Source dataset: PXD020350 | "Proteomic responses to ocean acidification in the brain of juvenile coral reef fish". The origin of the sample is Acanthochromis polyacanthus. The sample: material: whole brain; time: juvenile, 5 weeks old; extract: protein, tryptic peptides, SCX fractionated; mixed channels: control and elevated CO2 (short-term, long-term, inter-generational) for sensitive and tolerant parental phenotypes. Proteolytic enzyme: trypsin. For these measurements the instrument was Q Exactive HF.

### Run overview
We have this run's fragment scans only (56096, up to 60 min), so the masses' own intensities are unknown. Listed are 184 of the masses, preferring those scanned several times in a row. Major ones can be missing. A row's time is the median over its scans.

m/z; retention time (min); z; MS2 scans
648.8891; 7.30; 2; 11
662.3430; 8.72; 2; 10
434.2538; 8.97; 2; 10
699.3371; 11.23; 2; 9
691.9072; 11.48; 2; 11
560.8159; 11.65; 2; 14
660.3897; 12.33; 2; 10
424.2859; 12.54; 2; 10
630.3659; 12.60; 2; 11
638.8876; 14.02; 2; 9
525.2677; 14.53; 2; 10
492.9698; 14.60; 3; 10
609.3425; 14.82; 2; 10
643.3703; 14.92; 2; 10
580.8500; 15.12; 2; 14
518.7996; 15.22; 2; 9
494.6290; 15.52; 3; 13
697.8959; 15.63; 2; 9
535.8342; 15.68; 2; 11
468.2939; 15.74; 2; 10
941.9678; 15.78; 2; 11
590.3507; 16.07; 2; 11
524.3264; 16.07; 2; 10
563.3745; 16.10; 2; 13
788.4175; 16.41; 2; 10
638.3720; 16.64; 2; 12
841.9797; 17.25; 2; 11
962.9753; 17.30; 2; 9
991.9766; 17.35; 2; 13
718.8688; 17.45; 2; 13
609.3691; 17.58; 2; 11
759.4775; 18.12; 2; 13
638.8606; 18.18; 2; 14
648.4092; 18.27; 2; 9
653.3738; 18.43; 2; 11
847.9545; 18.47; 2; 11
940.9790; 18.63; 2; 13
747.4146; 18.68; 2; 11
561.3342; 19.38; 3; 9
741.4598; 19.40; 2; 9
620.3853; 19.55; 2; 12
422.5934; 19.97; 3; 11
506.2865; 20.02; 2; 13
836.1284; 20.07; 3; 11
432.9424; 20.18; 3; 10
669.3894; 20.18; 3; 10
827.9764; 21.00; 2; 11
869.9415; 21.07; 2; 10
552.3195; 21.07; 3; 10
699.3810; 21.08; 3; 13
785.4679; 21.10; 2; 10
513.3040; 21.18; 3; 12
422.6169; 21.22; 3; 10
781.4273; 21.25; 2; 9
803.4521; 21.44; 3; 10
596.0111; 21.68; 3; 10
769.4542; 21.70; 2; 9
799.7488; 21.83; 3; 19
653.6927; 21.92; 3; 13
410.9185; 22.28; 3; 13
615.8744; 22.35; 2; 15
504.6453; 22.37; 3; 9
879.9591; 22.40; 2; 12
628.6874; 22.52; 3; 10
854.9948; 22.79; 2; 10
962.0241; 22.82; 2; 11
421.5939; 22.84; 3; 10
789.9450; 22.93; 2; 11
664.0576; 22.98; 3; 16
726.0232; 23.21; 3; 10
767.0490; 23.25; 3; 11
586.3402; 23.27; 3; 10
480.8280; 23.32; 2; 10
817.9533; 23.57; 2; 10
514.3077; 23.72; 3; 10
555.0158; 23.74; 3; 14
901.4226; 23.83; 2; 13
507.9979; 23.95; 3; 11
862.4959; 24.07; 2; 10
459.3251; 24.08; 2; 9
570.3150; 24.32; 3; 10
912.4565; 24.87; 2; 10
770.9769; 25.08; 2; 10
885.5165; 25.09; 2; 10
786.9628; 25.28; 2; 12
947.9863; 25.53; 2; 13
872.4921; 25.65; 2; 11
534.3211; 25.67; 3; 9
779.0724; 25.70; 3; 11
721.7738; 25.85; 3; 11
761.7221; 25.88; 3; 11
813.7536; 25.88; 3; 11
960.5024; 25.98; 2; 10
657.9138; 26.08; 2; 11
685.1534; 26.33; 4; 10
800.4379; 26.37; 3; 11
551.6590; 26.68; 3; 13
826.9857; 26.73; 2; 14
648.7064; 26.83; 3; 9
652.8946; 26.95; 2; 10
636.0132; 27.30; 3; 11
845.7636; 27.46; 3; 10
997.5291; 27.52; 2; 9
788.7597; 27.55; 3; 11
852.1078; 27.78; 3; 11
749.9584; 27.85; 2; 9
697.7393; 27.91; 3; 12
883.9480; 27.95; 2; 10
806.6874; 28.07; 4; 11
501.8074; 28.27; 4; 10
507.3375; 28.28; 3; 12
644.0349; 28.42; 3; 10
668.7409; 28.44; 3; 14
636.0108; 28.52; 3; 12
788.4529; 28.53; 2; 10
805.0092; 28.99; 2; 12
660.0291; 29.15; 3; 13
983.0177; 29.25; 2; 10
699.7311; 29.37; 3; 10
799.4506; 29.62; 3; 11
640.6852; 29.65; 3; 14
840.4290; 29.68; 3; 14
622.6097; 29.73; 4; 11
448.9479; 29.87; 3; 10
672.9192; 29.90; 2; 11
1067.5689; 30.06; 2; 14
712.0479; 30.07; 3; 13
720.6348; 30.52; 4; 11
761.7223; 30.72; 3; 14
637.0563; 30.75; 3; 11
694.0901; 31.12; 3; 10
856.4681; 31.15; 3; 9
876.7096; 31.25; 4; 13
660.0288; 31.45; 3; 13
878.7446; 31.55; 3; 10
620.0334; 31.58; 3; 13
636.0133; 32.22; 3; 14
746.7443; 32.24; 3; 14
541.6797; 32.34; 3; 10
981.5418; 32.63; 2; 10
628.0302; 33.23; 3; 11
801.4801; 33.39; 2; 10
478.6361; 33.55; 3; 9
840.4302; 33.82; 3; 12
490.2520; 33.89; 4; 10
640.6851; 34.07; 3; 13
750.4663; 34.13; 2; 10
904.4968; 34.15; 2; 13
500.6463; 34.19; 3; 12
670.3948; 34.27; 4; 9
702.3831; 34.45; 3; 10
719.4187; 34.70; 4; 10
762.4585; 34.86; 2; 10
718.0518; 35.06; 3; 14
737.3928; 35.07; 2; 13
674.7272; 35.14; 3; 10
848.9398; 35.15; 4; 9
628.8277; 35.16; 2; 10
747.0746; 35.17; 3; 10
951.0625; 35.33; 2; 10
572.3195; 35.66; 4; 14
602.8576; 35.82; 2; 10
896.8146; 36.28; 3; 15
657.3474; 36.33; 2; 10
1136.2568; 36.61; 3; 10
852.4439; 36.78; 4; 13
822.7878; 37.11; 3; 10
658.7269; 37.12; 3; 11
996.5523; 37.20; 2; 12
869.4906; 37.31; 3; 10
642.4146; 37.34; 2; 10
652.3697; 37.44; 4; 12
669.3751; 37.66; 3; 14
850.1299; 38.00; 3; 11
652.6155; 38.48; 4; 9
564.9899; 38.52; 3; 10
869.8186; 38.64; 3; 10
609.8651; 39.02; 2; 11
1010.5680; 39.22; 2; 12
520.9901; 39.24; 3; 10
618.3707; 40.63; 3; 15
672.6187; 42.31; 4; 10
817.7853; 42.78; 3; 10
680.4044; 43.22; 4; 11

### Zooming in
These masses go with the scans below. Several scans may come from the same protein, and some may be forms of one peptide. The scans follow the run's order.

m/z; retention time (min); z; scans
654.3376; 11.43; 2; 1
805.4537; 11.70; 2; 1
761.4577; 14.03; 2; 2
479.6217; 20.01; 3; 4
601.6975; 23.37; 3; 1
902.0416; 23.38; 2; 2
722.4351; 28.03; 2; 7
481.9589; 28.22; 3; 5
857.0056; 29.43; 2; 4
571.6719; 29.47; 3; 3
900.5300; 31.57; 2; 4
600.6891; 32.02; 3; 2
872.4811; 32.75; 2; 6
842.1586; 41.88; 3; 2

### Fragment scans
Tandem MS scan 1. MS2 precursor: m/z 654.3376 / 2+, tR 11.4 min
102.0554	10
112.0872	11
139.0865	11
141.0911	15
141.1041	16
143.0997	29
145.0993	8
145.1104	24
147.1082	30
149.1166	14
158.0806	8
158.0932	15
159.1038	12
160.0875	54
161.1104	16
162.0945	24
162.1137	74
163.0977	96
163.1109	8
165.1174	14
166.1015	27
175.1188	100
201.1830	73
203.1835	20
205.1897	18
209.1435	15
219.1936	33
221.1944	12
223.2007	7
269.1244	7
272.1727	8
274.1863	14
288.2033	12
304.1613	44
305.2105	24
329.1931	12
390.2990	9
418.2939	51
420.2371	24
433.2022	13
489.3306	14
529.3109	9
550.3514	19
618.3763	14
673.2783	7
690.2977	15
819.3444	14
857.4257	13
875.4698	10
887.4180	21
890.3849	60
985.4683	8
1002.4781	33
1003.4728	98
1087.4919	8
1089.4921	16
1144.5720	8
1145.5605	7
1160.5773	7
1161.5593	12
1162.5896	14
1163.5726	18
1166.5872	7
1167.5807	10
What each peak is: 175.12 is y1+ | 304.16 is y2+ | 433.20 is y3+ | 690.30 is y5+ | 819.34 is y6+ | 890.38 is y7+ | 418.29 is b1+ | 489.33 is b2+ | 618.38 is b3+ | 875.47 is b5+ | 158.09 is y1-NH3+ | 673.28 is y5-NH3+ | 390.30 is a1+ | 102.06 is immonium E | 112.09 is immonium R-NH3 | 305.21 is intact tag
Interpretation: [iTRAQ8plex]-IAEQEEER
Assignment confidence: 0.99
Source protein: Microtubule-associated protein 1Aa (A0A3Q1ES06)

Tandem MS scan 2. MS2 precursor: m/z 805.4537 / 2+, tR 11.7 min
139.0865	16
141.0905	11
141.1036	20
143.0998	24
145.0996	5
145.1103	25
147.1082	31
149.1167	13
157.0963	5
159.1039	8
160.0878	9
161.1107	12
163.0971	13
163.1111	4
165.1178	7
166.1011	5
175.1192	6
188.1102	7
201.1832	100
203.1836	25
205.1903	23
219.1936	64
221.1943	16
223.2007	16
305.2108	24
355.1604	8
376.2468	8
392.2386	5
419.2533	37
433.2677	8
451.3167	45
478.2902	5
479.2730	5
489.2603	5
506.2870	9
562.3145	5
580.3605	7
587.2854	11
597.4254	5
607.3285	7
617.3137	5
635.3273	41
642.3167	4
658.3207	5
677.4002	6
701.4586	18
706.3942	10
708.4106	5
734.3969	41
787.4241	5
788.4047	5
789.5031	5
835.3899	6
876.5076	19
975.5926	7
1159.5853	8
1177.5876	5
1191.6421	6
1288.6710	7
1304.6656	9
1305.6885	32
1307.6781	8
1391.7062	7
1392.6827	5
What each peak is: 451.32 is y1+ | 580.36 is y2+ | 708.41 is y4+ | 876.51 is y6+ | 1191.64 is y9+ | 419.25 is b1+ | 506.29 is b2+ | 635.33 is b3+ | 734.40 is b4+ | 1159.59 is b9+ | 489.26 is b2-NH3+ | 617.31 is b3-H2O+ | 787.42 is b5-H2O+ | 788.40 is b5-NH3+ | 478.29 is a2+ | 607.33 is a3+ | 355.16 is PGAE internal | 305.21 is intact tag
Interpretation: [iTRAQ8plex]-NSEVAPGAEK[iTRAQ8plex]
Assignment confidence: 0.99
Source protein: Microtubule-associated protein 1Aa (A0A3Q1ES06)

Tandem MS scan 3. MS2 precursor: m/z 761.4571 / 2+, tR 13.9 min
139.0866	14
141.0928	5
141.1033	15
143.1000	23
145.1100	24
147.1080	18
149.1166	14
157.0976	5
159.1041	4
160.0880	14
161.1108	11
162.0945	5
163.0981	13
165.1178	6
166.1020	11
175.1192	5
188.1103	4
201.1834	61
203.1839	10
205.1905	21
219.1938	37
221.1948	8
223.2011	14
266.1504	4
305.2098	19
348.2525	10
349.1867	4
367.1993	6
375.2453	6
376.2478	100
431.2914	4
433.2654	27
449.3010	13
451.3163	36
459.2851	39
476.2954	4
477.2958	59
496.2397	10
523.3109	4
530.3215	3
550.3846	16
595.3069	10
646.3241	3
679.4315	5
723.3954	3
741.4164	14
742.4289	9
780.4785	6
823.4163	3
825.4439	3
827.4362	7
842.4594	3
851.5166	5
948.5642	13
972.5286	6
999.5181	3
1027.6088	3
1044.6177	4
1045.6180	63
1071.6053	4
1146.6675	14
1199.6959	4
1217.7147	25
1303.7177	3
What each peak is: 451.32 is y1+ | 550.38 is y2+ | 679.43 is y3+ | 780.48 is y4+ | 851.52 is y5+ | 948.56 is y6+ | 1045.62 is y7+ | 523.31 is y7++ | 1146.67 is y8+ | 376.25 is b1+ | 477.30 is b2+ | 742.43 is b5+ | 972.53 is b7+ | 1071.61 is b8+ | 1027.61 is y7-H2O+ | 459.29 is b2-H2O+ | 348.25 is a1+ | 449.30 is a2+ | 266.15 is PPA internal | 367.20 is TPPA internal | 496.24 is PPATE internal | 595.31 is PPATEV internal | 305.21 is intact tag
Interpretation: [iTRAQ8plex]-ATPPATEVK[iTRAQ8plex]
Assignment confidence: 0.99
Source protein: Microtubule-associated protein 1Aa (A0A3Q1ES06)

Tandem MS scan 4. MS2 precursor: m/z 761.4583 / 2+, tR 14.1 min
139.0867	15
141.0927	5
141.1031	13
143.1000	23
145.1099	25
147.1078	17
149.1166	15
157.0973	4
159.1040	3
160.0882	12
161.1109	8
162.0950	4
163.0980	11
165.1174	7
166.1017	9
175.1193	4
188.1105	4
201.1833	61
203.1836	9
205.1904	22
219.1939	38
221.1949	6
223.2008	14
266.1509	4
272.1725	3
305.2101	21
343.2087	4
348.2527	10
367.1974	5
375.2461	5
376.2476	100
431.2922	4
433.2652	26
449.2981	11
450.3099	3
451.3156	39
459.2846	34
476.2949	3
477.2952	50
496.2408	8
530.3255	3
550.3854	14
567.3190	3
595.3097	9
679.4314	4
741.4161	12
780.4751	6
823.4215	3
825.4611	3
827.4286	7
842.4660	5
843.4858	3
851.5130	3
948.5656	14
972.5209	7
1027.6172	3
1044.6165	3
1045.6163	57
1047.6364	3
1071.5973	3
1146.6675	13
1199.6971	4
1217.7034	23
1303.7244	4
The same precursor as scan 3 and at about the same time. Shared peaks include that scan's y1+, y2+, y3+, y4+, y5+, y6+, y7+ and y8+.
What each peak is: 451.32 is y1+ | 550.39 is y2+ | 679.43 is y3+ | 780.48 is y4+ | 851.51 is y5+ | 948.57 is y6+ | 1045.62 is y7+ | 1146.67 is y8+ | 376.25 is b1+ | 477.30 is b2+ | 843.49 is b6+ | 972.52 is b7+ | 1071.60 is b8+ | 459.28 is b2-H2O+ | 348.25 is a1+ | 449.30 is a2+ | 266.15 is PPA internal | 367.20 is TPPA internal | 496.24 is PPATE internal | 595.31 is PPATEV internal | 305.21 is intact tag
Interpretation: [iTRAQ8plex]-ATPPATEVK[iTRAQ8plex]
Assignment confidence: 0.99
Source protein: Microtubule-associated protein 1Aa (A0A3Q1ES06)

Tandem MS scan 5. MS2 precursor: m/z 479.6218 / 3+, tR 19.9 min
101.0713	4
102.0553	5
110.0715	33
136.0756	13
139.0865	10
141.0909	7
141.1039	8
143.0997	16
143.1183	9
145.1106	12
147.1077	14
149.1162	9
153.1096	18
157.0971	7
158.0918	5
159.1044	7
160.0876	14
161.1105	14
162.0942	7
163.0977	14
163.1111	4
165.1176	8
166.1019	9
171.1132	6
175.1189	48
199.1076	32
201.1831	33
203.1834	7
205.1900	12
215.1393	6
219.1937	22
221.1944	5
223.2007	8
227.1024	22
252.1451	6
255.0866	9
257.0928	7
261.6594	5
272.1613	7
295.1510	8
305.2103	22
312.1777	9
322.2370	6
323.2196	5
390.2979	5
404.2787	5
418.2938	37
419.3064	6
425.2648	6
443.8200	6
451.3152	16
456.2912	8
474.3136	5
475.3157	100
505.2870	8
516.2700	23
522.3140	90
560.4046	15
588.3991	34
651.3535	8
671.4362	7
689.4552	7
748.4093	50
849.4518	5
What each peak is: 175.12 is y1+ | 312.18 is y2+ | 425.26 is y3+ | 522.31 is y4+ | 261.66 is y4++ | 651.35 is y5+ | 748.41 is y6+ | 849.45 is y7+ | 418.29 is b1+ | 475.32 is b2+ | 588.40 is b3+ | 689.46 is b4+ | 158.09 is y1-NH3+ | 295.15 is y2-NH3+ | 505.29 is y4-NH3+ | 671.44 is b4-H2O+ | 390.30 is a1+ | 560.40 is a3+ | 143.12 is GI-CO internal | 171.11 is GI internal | 199.11 is TP internal | 215.14 is IT internal | 227.10 is PE internal | 272.16 is GIT internal | 102.06 is immonium E | 110.07 is immonium H | 305.21 is intact tag
Interpretation: [iTRAQ8plex]-LGITPEPLHR
Assignment confidence: 0.99
Source protein: Microtubule-associated protein 1Aa (A0A3Q1ES06)

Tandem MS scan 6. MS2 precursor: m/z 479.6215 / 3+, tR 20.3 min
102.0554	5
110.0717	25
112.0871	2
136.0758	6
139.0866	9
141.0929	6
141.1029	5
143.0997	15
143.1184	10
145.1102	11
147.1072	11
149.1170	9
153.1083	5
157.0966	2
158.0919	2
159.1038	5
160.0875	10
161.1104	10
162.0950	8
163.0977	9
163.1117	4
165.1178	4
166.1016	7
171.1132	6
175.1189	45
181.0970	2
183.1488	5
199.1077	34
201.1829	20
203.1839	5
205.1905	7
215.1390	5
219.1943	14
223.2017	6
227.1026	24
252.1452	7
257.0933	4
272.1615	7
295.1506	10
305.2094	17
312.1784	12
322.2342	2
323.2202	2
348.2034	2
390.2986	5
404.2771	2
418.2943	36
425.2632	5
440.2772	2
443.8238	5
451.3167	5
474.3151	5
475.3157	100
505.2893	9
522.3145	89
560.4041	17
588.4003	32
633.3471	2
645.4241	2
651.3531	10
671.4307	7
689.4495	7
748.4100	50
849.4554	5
Same precursor as scan 5 and at about the same time. Shared peaks include that scan's b4+, y1+, y2+, y3+, y4+, y5+, y6+ and y7+.
What each peak is: 175.12 is y1+ | 312.18 is y2+ | 425.26 is y3+ | 522.31 is y4+ | 651.35 is y5+ | 748.41 is y6+ | 849.46 is y7+ | 418.29 is b1+ | 475.32 is b2+ | 588.40 is b3+ | 689.45 is b4+ | 158.09 is y1-NH3+ | 295.15 is y2-NH3+ | 505.29 is y4-NH3+ | 633.35 is y5-H2O+ | 671.43 is b4-H2O+ | 390.30 is a1+ | 560.40 is a3+ | 143.12 is GI-CO internal | 171.11 is GI internal | 181.10 is TP-H2O internal | 199.11 is TP internal | 215.14 is IT internal | 227.10 is PE internal | 272.16 is GIT internal | 348.20 is PLH internal | 102.06 is immonium E | 110.07 is immonium H | 112.09 is immonium R-NH3
Interpretation: [iTRAQ8plex]-LGITPEPLHR
Assignment confidence: 0.99
Source protein: Microtubule-associated protein 1Aa (A0A3Q1ES06)

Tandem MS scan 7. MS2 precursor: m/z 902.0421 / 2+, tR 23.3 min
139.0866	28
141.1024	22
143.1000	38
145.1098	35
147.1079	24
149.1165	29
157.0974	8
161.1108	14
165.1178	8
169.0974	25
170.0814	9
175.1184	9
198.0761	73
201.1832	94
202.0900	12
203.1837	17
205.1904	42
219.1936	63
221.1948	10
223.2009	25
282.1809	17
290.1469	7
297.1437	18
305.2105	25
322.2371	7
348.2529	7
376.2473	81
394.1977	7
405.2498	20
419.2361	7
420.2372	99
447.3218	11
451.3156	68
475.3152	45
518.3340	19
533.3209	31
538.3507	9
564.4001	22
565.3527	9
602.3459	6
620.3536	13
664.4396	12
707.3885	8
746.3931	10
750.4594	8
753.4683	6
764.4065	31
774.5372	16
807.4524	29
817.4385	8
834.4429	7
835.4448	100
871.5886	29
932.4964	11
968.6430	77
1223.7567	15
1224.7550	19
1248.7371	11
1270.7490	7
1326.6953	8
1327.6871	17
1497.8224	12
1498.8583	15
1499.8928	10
What each peak is: 451.32 is y1+ | 564.40 is y2+ | 774.54 is y4+ | 871.59 is y5+ | 968.64 is y6+ | 1270.75 is y10+ | 420.24 is b1+ | 533.32 is b2+ | 620.35 is b3+ | 707.39 is b4+ | 764.41 is b5+ | 835.44 is b6+ | 932.50 is b7+ | 602.35 is b3-H2O+ | 746.39 is b5-H2O+ | 817.44 is b6-H2O+ | 807.45 is a6+ | 405.25 is PPPI internal | 518.33 is PPPII internal | 305.21 is intact tag
Interpretation: [iTRAQ8plex]-DISSGAPPPIIK[iTRAQ8plex]
Assignment confidence: 0.99
Source protein: Microtubule-associated protein 1Aa (A0A3Q1ES06)

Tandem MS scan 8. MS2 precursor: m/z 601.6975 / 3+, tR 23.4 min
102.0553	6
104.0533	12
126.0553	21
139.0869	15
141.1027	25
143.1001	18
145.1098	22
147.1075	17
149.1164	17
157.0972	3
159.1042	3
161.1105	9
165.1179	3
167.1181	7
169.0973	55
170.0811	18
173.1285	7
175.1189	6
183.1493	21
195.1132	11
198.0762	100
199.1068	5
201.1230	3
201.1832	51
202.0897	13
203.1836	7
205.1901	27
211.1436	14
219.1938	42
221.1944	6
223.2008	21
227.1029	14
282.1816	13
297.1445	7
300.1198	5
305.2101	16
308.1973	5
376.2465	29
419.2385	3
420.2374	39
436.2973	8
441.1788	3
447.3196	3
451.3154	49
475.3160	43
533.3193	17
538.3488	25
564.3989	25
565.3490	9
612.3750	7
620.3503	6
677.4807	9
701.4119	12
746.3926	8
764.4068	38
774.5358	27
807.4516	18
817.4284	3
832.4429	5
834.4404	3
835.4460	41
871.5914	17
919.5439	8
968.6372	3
Same neutral mass as scan 7, in a different charge state and at about the same time. Shared peaks include that scan's b3+, b5+, b6+, y1+, y2+, y4+, y5+ and y6+.
What each peak is: 451.32 is y1+ | 564.40 is y2+ | 677.48 is y3+ | 774.54 is y4+ | 871.59 is y5+ | 436.30 is y5++ | 968.64 is y6+ | 420.24 is b1+ | 533.32 is b2+ | 620.35 is b3+ | 764.41 is b5+ | 835.45 is b6+ | 746.39 is b5-H2O+ | 817.43 is b6-H2O+ | 807.45 is a6+ | 308.20 is PPI internal | 305.21 is intact tag
Interpretation: [iTRAQ8plex]-DISSGAPPPIIK[iTRAQ8plex]
Assignment confidence: 0.99
Source protein: Microtubule-associated protein 1Aa (A0A3Q1ES06)

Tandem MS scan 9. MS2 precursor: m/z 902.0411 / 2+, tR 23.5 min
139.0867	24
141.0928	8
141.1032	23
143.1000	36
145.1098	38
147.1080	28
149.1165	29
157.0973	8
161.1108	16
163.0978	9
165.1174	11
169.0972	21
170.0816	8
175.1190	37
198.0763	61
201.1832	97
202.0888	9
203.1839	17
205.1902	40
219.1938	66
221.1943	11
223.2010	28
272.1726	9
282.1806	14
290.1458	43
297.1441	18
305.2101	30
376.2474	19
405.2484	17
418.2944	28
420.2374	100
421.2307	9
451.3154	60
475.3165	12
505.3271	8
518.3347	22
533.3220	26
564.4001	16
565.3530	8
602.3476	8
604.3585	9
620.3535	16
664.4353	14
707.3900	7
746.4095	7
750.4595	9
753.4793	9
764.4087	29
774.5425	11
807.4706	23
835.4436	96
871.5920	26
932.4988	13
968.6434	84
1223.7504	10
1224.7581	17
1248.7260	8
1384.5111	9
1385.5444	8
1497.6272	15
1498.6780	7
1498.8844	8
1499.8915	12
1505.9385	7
Same precursor as scan 7 and at about the same time. Recurring here: scan 7's b5+, b6+, b7+, y1+, y2+, y4+, y5+ and y6+.
What each peak is: 451.32 is y1+ | 564.40 is y2+ | 774.54 is y4+ | 871.59 is y5+ | 968.64 is y6+ | 420.24 is b1+ | 533.32 is b2+ | 620.35 is b3+ | 707.39 is b4+ | 764.41 is b5+ | 835.44 is b6+ | 932.50 is b7+ | 602.35 is b3-H2O+ | 505.33 is a2+ | 405.25 is PPPI internal | 518.33 is PPPII internal | 305.21 is intact tag
Interpretation: [iTRAQ8plex]-DISSGAPPPIIK[iTRAQ8plex]
Assignment confidence: 0.99
Source protein: Microtubule-associated protein 1Aa (A0A3Q1ES06)

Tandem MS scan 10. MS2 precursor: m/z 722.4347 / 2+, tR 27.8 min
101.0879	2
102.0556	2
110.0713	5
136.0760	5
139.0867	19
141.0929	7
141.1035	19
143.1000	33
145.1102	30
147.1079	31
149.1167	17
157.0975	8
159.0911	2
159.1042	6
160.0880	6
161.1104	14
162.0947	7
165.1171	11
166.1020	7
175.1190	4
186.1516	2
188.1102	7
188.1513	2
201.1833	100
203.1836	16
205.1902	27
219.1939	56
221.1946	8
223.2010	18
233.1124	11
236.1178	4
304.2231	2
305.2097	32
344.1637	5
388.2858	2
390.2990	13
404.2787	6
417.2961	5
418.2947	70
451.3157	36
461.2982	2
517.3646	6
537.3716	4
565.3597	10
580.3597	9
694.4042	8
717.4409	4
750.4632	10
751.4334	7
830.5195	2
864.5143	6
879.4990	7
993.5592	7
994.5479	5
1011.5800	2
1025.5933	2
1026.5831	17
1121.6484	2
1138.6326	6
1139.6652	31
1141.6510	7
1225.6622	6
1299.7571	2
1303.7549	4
What each peak is: 451.32 is y1+ | 580.36 is y2+ | 750.46 is y4+ | 879.50 is y5+ | 1026.58 is y6+ | 418.29 is b1+ | 565.36 is b2+ | 694.40 is b3+ | 751.43 is b4+ | 864.51 is b5+ | 993.56 is b6+ | 390.30 is a1+ | 537.37 is a2+ | 102.06 is immonium E | 305.21 is intact tag
Interpretation: [iTRAQ8plex]-IFEGLEK[iTRAQ8plex]
Assignment confidence: 0.99
Source protein: Microtubule-associated protein 1Aa (A0A3Q1ES06)

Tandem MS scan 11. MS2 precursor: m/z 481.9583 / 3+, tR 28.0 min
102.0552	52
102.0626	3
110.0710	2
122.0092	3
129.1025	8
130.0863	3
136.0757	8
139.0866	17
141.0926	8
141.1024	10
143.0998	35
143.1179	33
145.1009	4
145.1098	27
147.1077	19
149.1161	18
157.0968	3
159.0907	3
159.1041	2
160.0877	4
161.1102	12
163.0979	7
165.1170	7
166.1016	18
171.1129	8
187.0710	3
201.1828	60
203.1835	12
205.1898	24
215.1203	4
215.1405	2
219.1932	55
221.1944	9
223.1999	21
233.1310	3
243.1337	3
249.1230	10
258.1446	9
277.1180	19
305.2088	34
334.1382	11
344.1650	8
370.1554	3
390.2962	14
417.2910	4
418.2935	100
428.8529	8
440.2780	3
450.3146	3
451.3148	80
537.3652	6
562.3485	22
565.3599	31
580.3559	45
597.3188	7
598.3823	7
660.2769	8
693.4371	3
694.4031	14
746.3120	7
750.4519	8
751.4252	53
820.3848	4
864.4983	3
The same neutral mass as scan 10, in a different charge state and at about the same time. Recurring here: scan 10's b1+, b2+, b3+, b4+, b5+, y1+, y2+ and y4+.
What each peak is: 451.31 is y1+ | 580.36 is y2+ | 693.44 is y3+ | 750.45 is y4+ | 418.29 is b1+ | 565.36 is b2+ | 694.40 is b3+ | 751.43 is b4+ | 864.50 is b5+ | 562.35 is y2-H2O+ | 390.30 is a1+ | 537.37 is a2+ | 334.14 is FEG internal | 102.06 is immonium E | 305.21 is intact tag
Interpretation: [iTRAQ8plex]-IFEGLEK[iTRAQ8plex]
Assignment confidence: 0.99
Source protein: Microtubule-associated protein 1Aa (A0A3Q1ES06)

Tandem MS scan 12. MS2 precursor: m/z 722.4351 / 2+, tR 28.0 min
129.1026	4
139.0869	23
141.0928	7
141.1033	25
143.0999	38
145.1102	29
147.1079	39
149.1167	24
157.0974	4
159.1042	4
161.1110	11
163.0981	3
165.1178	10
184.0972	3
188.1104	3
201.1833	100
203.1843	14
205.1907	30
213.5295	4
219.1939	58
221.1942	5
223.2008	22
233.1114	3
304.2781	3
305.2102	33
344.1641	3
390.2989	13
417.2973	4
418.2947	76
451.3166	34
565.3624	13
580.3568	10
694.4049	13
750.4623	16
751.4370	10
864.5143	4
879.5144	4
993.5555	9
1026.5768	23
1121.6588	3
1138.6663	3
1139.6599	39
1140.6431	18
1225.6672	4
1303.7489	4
The same precursor as scan 10 and at about the same time. The peaks in common include scan 10's b4+, b5+, b6+, y1+, y2+, y4+, y5+ and y6+.
What each peak is: 451.32 is y1+ | 580.36 is y2+ | 750.46 is y4+ | 879.51 is y5+ | 1026.58 is y6+ | 418.29 is b1+ | 565.36 is b2+ | 694.40 is b3+ | 751.44 is b4+ | 864.51 is b5+ | 993.56 is b6+ | 390.30 is a1+ | 305.21 is intact tag
Interpretation: [iTRAQ8plex]-IFEGLEK[iTRAQ8plex]
Assignment confidence: 0.99
Source protein: Microtubule-associated protein 1Aa (A0A3Q1ES06)

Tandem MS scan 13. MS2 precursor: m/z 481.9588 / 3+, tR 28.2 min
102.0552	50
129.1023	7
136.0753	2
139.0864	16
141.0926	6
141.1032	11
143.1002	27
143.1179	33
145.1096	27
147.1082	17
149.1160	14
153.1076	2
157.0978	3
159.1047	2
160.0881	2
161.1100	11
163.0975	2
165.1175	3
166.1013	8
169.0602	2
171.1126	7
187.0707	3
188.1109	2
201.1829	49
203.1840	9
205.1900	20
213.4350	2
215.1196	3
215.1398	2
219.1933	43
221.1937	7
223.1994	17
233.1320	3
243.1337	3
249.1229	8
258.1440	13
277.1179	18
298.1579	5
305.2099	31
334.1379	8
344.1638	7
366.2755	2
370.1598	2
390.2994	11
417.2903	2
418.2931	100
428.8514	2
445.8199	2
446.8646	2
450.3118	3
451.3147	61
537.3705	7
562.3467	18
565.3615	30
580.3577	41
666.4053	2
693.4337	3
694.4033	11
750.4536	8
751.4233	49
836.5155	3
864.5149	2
The same neutral mass as scan 10, at another charge and at about the same time. Recurring here: that scan's b1+, b2+, b3+, b4+, b5+, y1+, y2+ and y4+.
What each peak is: 451.31 is y1+ | 580.36 is y2+ | 693.43 is y3+ | 750.45 is y4+ | 418.29 is b1+ | 565.36 is b2+ | 694.40 is b3+ | 751.42 is b4+ | 864.51 is b5+ | 562.35 is y2-H2O+ | 390.30 is a1+ | 537.37 is a2+ | 666.41 is a3+ | 836.52 is a5+ | 334.14 is FEG internal | 102.06 is immonium E | 305.21 is intact tag
Interpretation: [iTRAQ8plex]-IFEGLEK[iTRAQ8plex]
Assignment confidence: 0.99
Source protein: Microtubule-associated protein 1Aa (A0A3Q1ES06)

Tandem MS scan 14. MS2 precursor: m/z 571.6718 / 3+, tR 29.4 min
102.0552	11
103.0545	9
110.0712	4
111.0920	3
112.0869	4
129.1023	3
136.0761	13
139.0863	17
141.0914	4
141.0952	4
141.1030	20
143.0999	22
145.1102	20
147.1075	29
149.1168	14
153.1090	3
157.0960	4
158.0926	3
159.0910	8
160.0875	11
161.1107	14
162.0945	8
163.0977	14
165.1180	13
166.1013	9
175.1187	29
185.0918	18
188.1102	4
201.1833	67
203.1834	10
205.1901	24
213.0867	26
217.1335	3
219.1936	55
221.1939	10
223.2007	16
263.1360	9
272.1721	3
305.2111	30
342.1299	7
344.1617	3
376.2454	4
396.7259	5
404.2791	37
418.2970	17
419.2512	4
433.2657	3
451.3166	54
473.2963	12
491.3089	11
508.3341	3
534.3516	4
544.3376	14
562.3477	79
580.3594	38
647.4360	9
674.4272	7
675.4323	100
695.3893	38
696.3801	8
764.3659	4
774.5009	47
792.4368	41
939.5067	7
What each peak is: 451.32 is y1+ | 580.36 is y2+ | 695.39 is y3+ | 792.44 is y4+ | 396.73 is y4++ | 939.51 is y5+ | 404.28 is b1+ | 491.31 is b2+ | 562.35 is b3+ | 675.43 is b4+ | 774.50 is b5+ | 473.30 is b2-H2O+ | 544.34 is b3-H2O+ | 534.35 is a3+ | 647.44 is a4+ | 185.09 is PD-CO internal | 213.09 is PD internal | 342.13 is PDE internal | 102.06 is immonium E | 305.21 is intact tag
Interpretation: [iTRAQ8plex]-VSALVFPDEK[iTRAQ8plex]
Assignment confidence: 0.99
Source protein: Microtubule-associated protein 1Aa (A0A3Q1ES06)

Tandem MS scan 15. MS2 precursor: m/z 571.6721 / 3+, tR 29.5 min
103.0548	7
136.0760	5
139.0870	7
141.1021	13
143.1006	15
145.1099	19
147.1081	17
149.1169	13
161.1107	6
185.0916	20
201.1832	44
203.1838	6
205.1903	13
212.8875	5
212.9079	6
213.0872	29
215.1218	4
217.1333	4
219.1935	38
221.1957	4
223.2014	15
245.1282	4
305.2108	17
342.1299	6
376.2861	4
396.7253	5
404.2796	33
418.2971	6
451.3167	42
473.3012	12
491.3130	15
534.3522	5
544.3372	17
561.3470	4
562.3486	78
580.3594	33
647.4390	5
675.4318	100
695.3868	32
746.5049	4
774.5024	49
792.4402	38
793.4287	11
Same precursor as scan 14 and at about the same time. Shared peaks include scan 14's b3+, b4+, b5+, y1+, y2+, y3+, y4+ and y4++.
What each peak is: 451.32 is y1+ | 580.36 is y2+ | 695.39 is y3+ | 792.44 is y4+ | 396.73 is y4++ | 404.28 is b1+ | 491.31 is b2+ | 562.35 is b3+ | 675.43 is b4+ | 774.50 is b5+ | 473.30 is b2-H2O+ | 544.34 is b3-H2O+ | 376.29 is a1+ | 534.35 is a3+ | 647.44 is a4+ | 746.50 is a5+ | 185.09 is PD-CO internal | 213.09 is PD internal | 217.13 is FP-CO internal | 245.13 is FP internal | 342.13 is PDE internal | 305.21 is intact tag
Interpretation: [iTRAQ8plex]-VSALVFPDEK[iTRAQ8plex]
Assignment confidence: 0.99
Source protein: Microtubule-associated protein 1Aa (A0A3Q1ES06)

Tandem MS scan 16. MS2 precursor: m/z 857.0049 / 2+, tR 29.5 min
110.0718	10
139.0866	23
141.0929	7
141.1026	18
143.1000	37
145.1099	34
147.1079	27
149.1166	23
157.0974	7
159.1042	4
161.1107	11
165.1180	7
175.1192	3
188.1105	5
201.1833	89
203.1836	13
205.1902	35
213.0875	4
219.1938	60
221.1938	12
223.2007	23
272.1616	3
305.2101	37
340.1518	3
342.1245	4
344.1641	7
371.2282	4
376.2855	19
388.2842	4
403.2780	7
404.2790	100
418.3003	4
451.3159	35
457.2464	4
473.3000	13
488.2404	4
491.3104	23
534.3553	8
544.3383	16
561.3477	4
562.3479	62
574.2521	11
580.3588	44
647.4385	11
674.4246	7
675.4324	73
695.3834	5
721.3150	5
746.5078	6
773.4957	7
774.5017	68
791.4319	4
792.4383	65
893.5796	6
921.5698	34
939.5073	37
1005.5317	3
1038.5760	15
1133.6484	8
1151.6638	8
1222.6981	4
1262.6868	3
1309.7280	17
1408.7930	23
The same neutral mass as scan 15, at another charge and at about the same time. Shared peaks include scan 15's b2+, b3+, b4+, b5+, y1+, y2+, y3+ and y4+.
What each peak is: 451.32 is y1+ | 580.36 is y2+ | 695.38 is y3+ | 792.44 is y4+ | 939.51 is y5+ | 1038.58 is y6+ | 1151.66 is y7+ | 1222.70 is y8+ | 1309.73 is y9+ | 404.28 is b1+ | 491.31 is b2+ | 562.35 is b3+ | 675.43 is b4+ | 774.50 is b5+ | 921.57 is b6+ | 1133.65 is b8+ | 1262.69 is b9+ | 473.30 is b2-H2O+ | 544.34 is b3-H2O+ | 376.29 is a1+ | 534.36 is a3+ | 647.44 is a4+ | 746.51 is a5+ | 893.58 is a6+ | 213.09 is PD internal | 272.16 is SAL internal | 371.23 is SALV internal | 305.21 is intact tag
Interpretation: [iTRAQ8plex]-VSALVFPDEK[iTRAQ8plex]
Assignment confidence: 0.99
Source protein: Microtubule-associated protein 1Aa (A0A3Q1ES06)

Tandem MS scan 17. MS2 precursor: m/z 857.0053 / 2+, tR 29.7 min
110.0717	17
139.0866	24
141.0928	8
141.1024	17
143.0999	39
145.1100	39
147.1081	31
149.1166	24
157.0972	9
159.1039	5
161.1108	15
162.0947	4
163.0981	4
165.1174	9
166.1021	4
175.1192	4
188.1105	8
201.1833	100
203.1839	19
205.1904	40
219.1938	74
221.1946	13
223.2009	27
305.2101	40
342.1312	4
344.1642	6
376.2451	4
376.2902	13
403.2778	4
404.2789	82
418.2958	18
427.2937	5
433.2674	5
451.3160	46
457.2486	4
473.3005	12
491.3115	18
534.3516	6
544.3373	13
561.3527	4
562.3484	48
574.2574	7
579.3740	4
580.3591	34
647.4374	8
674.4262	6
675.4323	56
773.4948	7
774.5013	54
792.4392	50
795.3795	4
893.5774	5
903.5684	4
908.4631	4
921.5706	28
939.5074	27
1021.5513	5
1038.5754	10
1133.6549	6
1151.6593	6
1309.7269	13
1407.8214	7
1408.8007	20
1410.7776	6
The same precursor as scan 16 and at about the same time. Shared peaks include scan 16's b8+, y1+, y2+, y4+, y5+, y6+, y7+ and y9+.
What each peak is: 451.32 is y1+ | 580.36 is y2+ | 792.44 is y4+ | 939.51 is y5+ | 1038.58 is y6+ | 1151.66 is y7+ | 1309.73 is y9+ | 404.28 is b1+ | 491.31 is b2+ | 562.35 is b3+ | 675.43 is b4+ | 774.50 is b5+ | 921.57 is b6+ | 1133.65 is b8+ | 1021.55 is y6-NH3+ | 473.30 is b2-H2O+ | 544.34 is b3-H2O+ | 534.35 is a3+ | 647.44 is a4+ | 893.58 is a6+ | 342.13 is PDE internal | 305.21 is intact tag
Interpretation: [iTRAQ8plex]-VSALVFPDEK[iTRAQ8plex]
Assignment confidence: 0.99
Source protein: Microtubule-associated protein 1Aa (A0A3Q1ES06)

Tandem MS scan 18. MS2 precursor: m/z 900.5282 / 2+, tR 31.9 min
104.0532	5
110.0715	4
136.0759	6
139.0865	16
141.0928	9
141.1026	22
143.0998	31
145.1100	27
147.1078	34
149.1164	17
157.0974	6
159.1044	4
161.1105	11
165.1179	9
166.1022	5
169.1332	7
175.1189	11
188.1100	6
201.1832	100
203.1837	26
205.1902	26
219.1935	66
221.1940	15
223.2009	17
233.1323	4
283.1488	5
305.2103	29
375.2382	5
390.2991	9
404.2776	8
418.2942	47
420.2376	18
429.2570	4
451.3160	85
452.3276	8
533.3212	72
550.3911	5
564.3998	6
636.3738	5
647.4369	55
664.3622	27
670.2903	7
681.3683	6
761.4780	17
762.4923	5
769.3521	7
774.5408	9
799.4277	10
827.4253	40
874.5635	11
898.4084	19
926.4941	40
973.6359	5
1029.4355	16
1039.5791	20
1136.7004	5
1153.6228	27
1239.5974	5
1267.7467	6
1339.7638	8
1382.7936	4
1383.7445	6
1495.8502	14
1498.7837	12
What each peak is: 451.32 is y1+ | 550.39 is y2+ | 647.44 is y3+ | 761.48 is y4+ | 874.56 is y5+ | 973.64 is y6+ | 1136.70 is y7+ | 1267.75 is y8+ | 418.29 is b1+ | 533.32 is b2+ | 664.36 is b3+ | 827.43 is b4+ | 926.49 is b5+ | 1039.58 is b6+ | 1153.62 is b7+ | 390.30 is a1+ | 636.37 is a3+ | 799.43 is a4+ | 104.05 is immonium M | 136.08 is immonium Y | 305.21 is intact tag
Interpretation: [iTRAQ8plex]-LDMYVLNPVK[iTRAQ8plex]
Assignment confidence: 0.99
Source protein: Microtubule-associated protein 1Aa (A0A3Q1ES06)

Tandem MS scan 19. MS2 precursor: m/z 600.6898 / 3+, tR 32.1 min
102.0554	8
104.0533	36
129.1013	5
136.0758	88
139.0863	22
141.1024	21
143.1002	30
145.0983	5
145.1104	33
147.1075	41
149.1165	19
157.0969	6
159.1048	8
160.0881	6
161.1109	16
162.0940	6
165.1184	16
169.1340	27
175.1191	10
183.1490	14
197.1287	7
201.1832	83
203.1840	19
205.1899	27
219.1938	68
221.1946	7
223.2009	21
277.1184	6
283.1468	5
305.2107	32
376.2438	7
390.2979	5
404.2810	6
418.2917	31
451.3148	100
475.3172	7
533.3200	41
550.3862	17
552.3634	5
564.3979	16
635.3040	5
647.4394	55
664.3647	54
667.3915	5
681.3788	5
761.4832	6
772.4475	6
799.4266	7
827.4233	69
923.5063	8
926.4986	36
Same neutral mass as scan 18, in a different charge state and at about the same time. Recurring here: that scan's b2+, b3+, b4+, b5+, y1+, y2+, y3+ and y4+.
What each peak is: 451.31 is y1+ | 550.39 is y2+ | 647.44 is y3+ | 761.48 is y4+ | 418.29 is b1+ | 533.32 is b2+ | 664.36 is b3+ | 827.42 is b4+ | 926.50 is b5+ | 390.30 is a1+ | 799.43 is a4+ | 169.13 is PV-CO internal | 197.13 is PV internal | 104.05 is immonium M | 136.08 is immonium Y | 305.21 is intact tag
Interpretation: [iTRAQ8plex]-LDMYVLNPVK[iTRAQ8plex]
Assignment confidence: 0.99
Source protein: Microtubule-associated protein 1Aa (A0A3Q1ES06)

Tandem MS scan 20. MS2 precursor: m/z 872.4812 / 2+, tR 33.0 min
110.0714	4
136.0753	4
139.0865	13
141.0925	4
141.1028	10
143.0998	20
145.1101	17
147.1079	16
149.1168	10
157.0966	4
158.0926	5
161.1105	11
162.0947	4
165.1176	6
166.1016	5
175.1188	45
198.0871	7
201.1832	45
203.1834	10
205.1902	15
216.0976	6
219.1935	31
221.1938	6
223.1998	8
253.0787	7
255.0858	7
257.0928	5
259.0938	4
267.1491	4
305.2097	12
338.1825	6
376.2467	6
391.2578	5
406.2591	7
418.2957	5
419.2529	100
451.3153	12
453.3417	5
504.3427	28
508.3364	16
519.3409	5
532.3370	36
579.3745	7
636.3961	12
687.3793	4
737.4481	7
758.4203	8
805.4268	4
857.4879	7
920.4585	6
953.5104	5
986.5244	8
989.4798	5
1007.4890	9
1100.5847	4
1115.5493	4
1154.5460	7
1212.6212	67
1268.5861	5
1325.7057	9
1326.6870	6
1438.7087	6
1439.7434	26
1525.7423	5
What each peak is: 175.12 is y1+ | 687.38 is y7+ | 857.49 is y9+ | 986.52 is y10+ | 1115.55 is y11+ | 1212.62 is y12+ | 1325.71 is y13+ | 419.25 is b1+ | 532.34 is b2+ | 758.42 is b4+ | 158.09 is y1-NH3+ | 391.26 is a1+ | 504.34 is a2+ | 259.09 is EE internal | 305.21 is intact tag
Interpretation: [iTRAQ8plex]-NIPEEVAAAALADR
Assignment confidence: 0.99
Source protein: Microtubule-associated protein 1Aa (A0A3Q1ES06)

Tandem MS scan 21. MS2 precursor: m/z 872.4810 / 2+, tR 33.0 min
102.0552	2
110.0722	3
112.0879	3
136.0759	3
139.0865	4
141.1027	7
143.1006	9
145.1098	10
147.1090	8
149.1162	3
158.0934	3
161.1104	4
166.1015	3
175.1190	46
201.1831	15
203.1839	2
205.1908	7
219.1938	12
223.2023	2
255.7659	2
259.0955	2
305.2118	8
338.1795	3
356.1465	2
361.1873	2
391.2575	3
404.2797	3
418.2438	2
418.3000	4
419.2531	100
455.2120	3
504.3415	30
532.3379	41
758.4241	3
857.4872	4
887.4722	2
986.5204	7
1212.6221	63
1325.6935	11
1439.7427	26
The same precursor as scan 20 and at about the same time. Shared peaks include that scan's b1+, b2+, b4+, y1+, y9+, y10+, y12+ and y13+.
What each peak is: 175.12 is y1+ | 361.19 is y3+ | 857.49 is y9+ | 986.52 is y10+ | 1212.62 is y12+ | 1325.69 is y13+ | 419.25 is b1+ | 532.34 is b2+ | 758.42 is b4+ | 887.47 is b5+ | 158.09 is y1-NH3+ | 391.26 is a1+ | 504.34 is a2+ | 356.15 is PEE internal | 455.21 is PEEV internal | 102.06 is immonium E | 112.09 is immonium R-NH3 | 305.21 is intact tag
Interpretation: [iTRAQ8plex]-NIPEEVAAAALADR
Assignment confidence: 0.90
Source protein: Microtubule-associated protein 1Aa (A0A3Q1ES06)

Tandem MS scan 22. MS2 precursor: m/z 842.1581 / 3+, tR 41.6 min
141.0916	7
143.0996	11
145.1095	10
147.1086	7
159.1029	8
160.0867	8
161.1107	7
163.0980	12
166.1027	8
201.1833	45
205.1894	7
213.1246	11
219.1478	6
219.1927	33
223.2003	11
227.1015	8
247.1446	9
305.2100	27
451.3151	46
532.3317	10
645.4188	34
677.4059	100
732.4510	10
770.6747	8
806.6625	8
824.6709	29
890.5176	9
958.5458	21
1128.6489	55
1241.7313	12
What each peak is: 451.32 is y1+ | 677.41 is y3+ | 890.52 is y5+ | 532.33 is b2+ | 645.42 is b3+ | 732.45 is b4+ | 958.55 is b6+ | 1128.65 is b8+ | 1241.73 is b9+ | 219.15 is VF-CO internal | 227.10 is PE internal | 247.14 is VF internal | 305.21 is intact tag
Interpretation: [iTRAQ8plex]-NLISPELGIVFFNVPEK[iTRAQ8plex]
Assignment confidence: 0.99
Source protein: Microtubule-associated protein 1Aa (A0A3Q1ES06)

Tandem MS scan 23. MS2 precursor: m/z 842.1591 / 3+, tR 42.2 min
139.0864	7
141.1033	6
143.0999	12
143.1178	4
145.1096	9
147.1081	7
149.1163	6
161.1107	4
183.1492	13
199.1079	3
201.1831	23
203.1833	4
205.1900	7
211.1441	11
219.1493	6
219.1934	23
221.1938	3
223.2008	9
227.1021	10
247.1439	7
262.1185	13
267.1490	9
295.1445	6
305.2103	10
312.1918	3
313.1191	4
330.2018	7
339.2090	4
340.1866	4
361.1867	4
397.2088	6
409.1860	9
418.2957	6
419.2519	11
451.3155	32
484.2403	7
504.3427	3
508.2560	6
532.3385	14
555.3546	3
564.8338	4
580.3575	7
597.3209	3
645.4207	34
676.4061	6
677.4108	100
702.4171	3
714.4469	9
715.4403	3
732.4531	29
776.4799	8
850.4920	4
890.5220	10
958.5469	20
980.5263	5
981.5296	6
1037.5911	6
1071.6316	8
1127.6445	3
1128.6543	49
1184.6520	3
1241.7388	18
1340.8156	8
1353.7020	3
The same precursor as scan 22. The peaks in common include scan 22's b3+, b4+, b6+, b8+, b9+, y1+, y3+ and y5+.
What each peak is: 451.32 is y1+ | 580.36 is y2+ | 677.41 is y3+ | 339.21 is y3++ | 776.48 is y4+ | 890.52 is y5+ | 1037.59 is y6+ | 1184.65 is y7+ | 419.25 is b1+ | 532.34 is b2+ | 645.42 is b3+ | 732.45 is b4+ | 958.55 is b6+ | 1071.63 is b7+ | 1128.65 is b8+ | 1241.74 is b9+ | 1340.82 is b10+ | 330.20 is y3-H2O++ | 714.45 is b4-H2O+ | 504.34 is a2+ | 199.11 is PE-CO internal | 219.15 is VF-CO internal | 227.10 is PE internal | 247.14 is VF internal | 262.12 is FN internal | 267.15 is FF-CO internal | 295.14 is FF internal | 340.19 is PEL internal | 361.19 is FNV internal | 397.21 is PELG internal | 409.19 is FFN internal | 508.26 is VFFN internal | 305.21 is intact tag
Interpretation: [iTRAQ8plex]-NLISPELGIVFFNVPEK[iTRAQ8plex]
Assignment confidence: 0.99
Source protein: Microtubule-associated protein 1Aa (A0A3Q1ES06)

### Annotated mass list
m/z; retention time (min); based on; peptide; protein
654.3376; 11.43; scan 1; [iTRAQ8plex]-IAEQEEER; Microtubule-associated protein 1Aa (A0A3Q1ES06)
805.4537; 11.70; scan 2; [iTRAQ8plex]-NSEVAPGAEK[iTRAQ8plex]; Microtubule-associated protein 1Aa (A0A3Q1ES06)
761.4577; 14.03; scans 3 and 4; [iTRAQ8plex]-ATPPATEVK[iTRAQ8plex]; Microtubule-associated protein 1Aa (A0A3Q1ES06)
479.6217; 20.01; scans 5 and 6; [iTRAQ8plex]-LGITPEPLHR; Microtubule-associated protein 1Aa (A0A3Q1ES06)
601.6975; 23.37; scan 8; [iTRAQ8plex]-DISSGAPPPIIK[iTRAQ8plex]; Microtubule-associated protein 1Aa (A0A3Q1ES06)
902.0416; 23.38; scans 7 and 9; [iTRAQ8plex]-DISSGAPPPIIK[iTRAQ8plex]; Microtubule-associated protein 1Aa (A0A3Q1ES06)
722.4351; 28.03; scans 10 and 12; [iTRAQ8plex]-IFEGLEK[iTRAQ8plex]; Microtubule-associated protein 1Aa (A0A3Q1ES06)
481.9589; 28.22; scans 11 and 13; [iTRAQ8plex]-IFEGLEK[iTRAQ8plex]; Microtubule-associated protein 1Aa (A0A3Q1ES06)
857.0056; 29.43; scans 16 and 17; [iTRAQ8plex]-VSALVFPDEK[iTRAQ8plex]; Microtubule-associated protein 1Aa (A0A3Q1ES06)
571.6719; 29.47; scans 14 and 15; [iTRAQ8plex]-VSALVFPDEK[iTRAQ8plex]; Microtubule-associated protein 1Aa (A0A3Q1ES06)
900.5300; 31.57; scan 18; [iTRAQ8plex]-LDMYVLNPVK[iTRAQ8plex]; Microtubule-associated protein 1Aa (A0A3Q1ES06)
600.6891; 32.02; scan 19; [iTRAQ8plex]-LDMYVLNPVK[iTRAQ8plex]; Microtubule-associated protein 1Aa (A0A3Q1ES06)
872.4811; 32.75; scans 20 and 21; [iTRAQ8plex]-NIPEEVAAAALADR; Microtubule-associated protein 1Aa (A0A3Q1ES06)
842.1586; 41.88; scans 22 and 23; [iTRAQ8plex]-NLISPELGIVFFNVPEK[iTRAQ8plex]; Microtubule-associated protein 1Aa (A0A3Q1ES06)

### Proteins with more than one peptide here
- Scans 1, 2, 3, 4, 5, 6, 7, 8, 9, 10, 11, 12, 13, 14, 15, 16, 17, 18, 19, 20, 21, 22 and 23: 10 peptides of Microtubule-associated protein 1Aa (A0A3Q1ES06). These scans cover residues 334-341, 356-372, 399-408, 428-437, 506-512, 528-539, 606-615, 728-741 and 786-804 of its 2601 residues.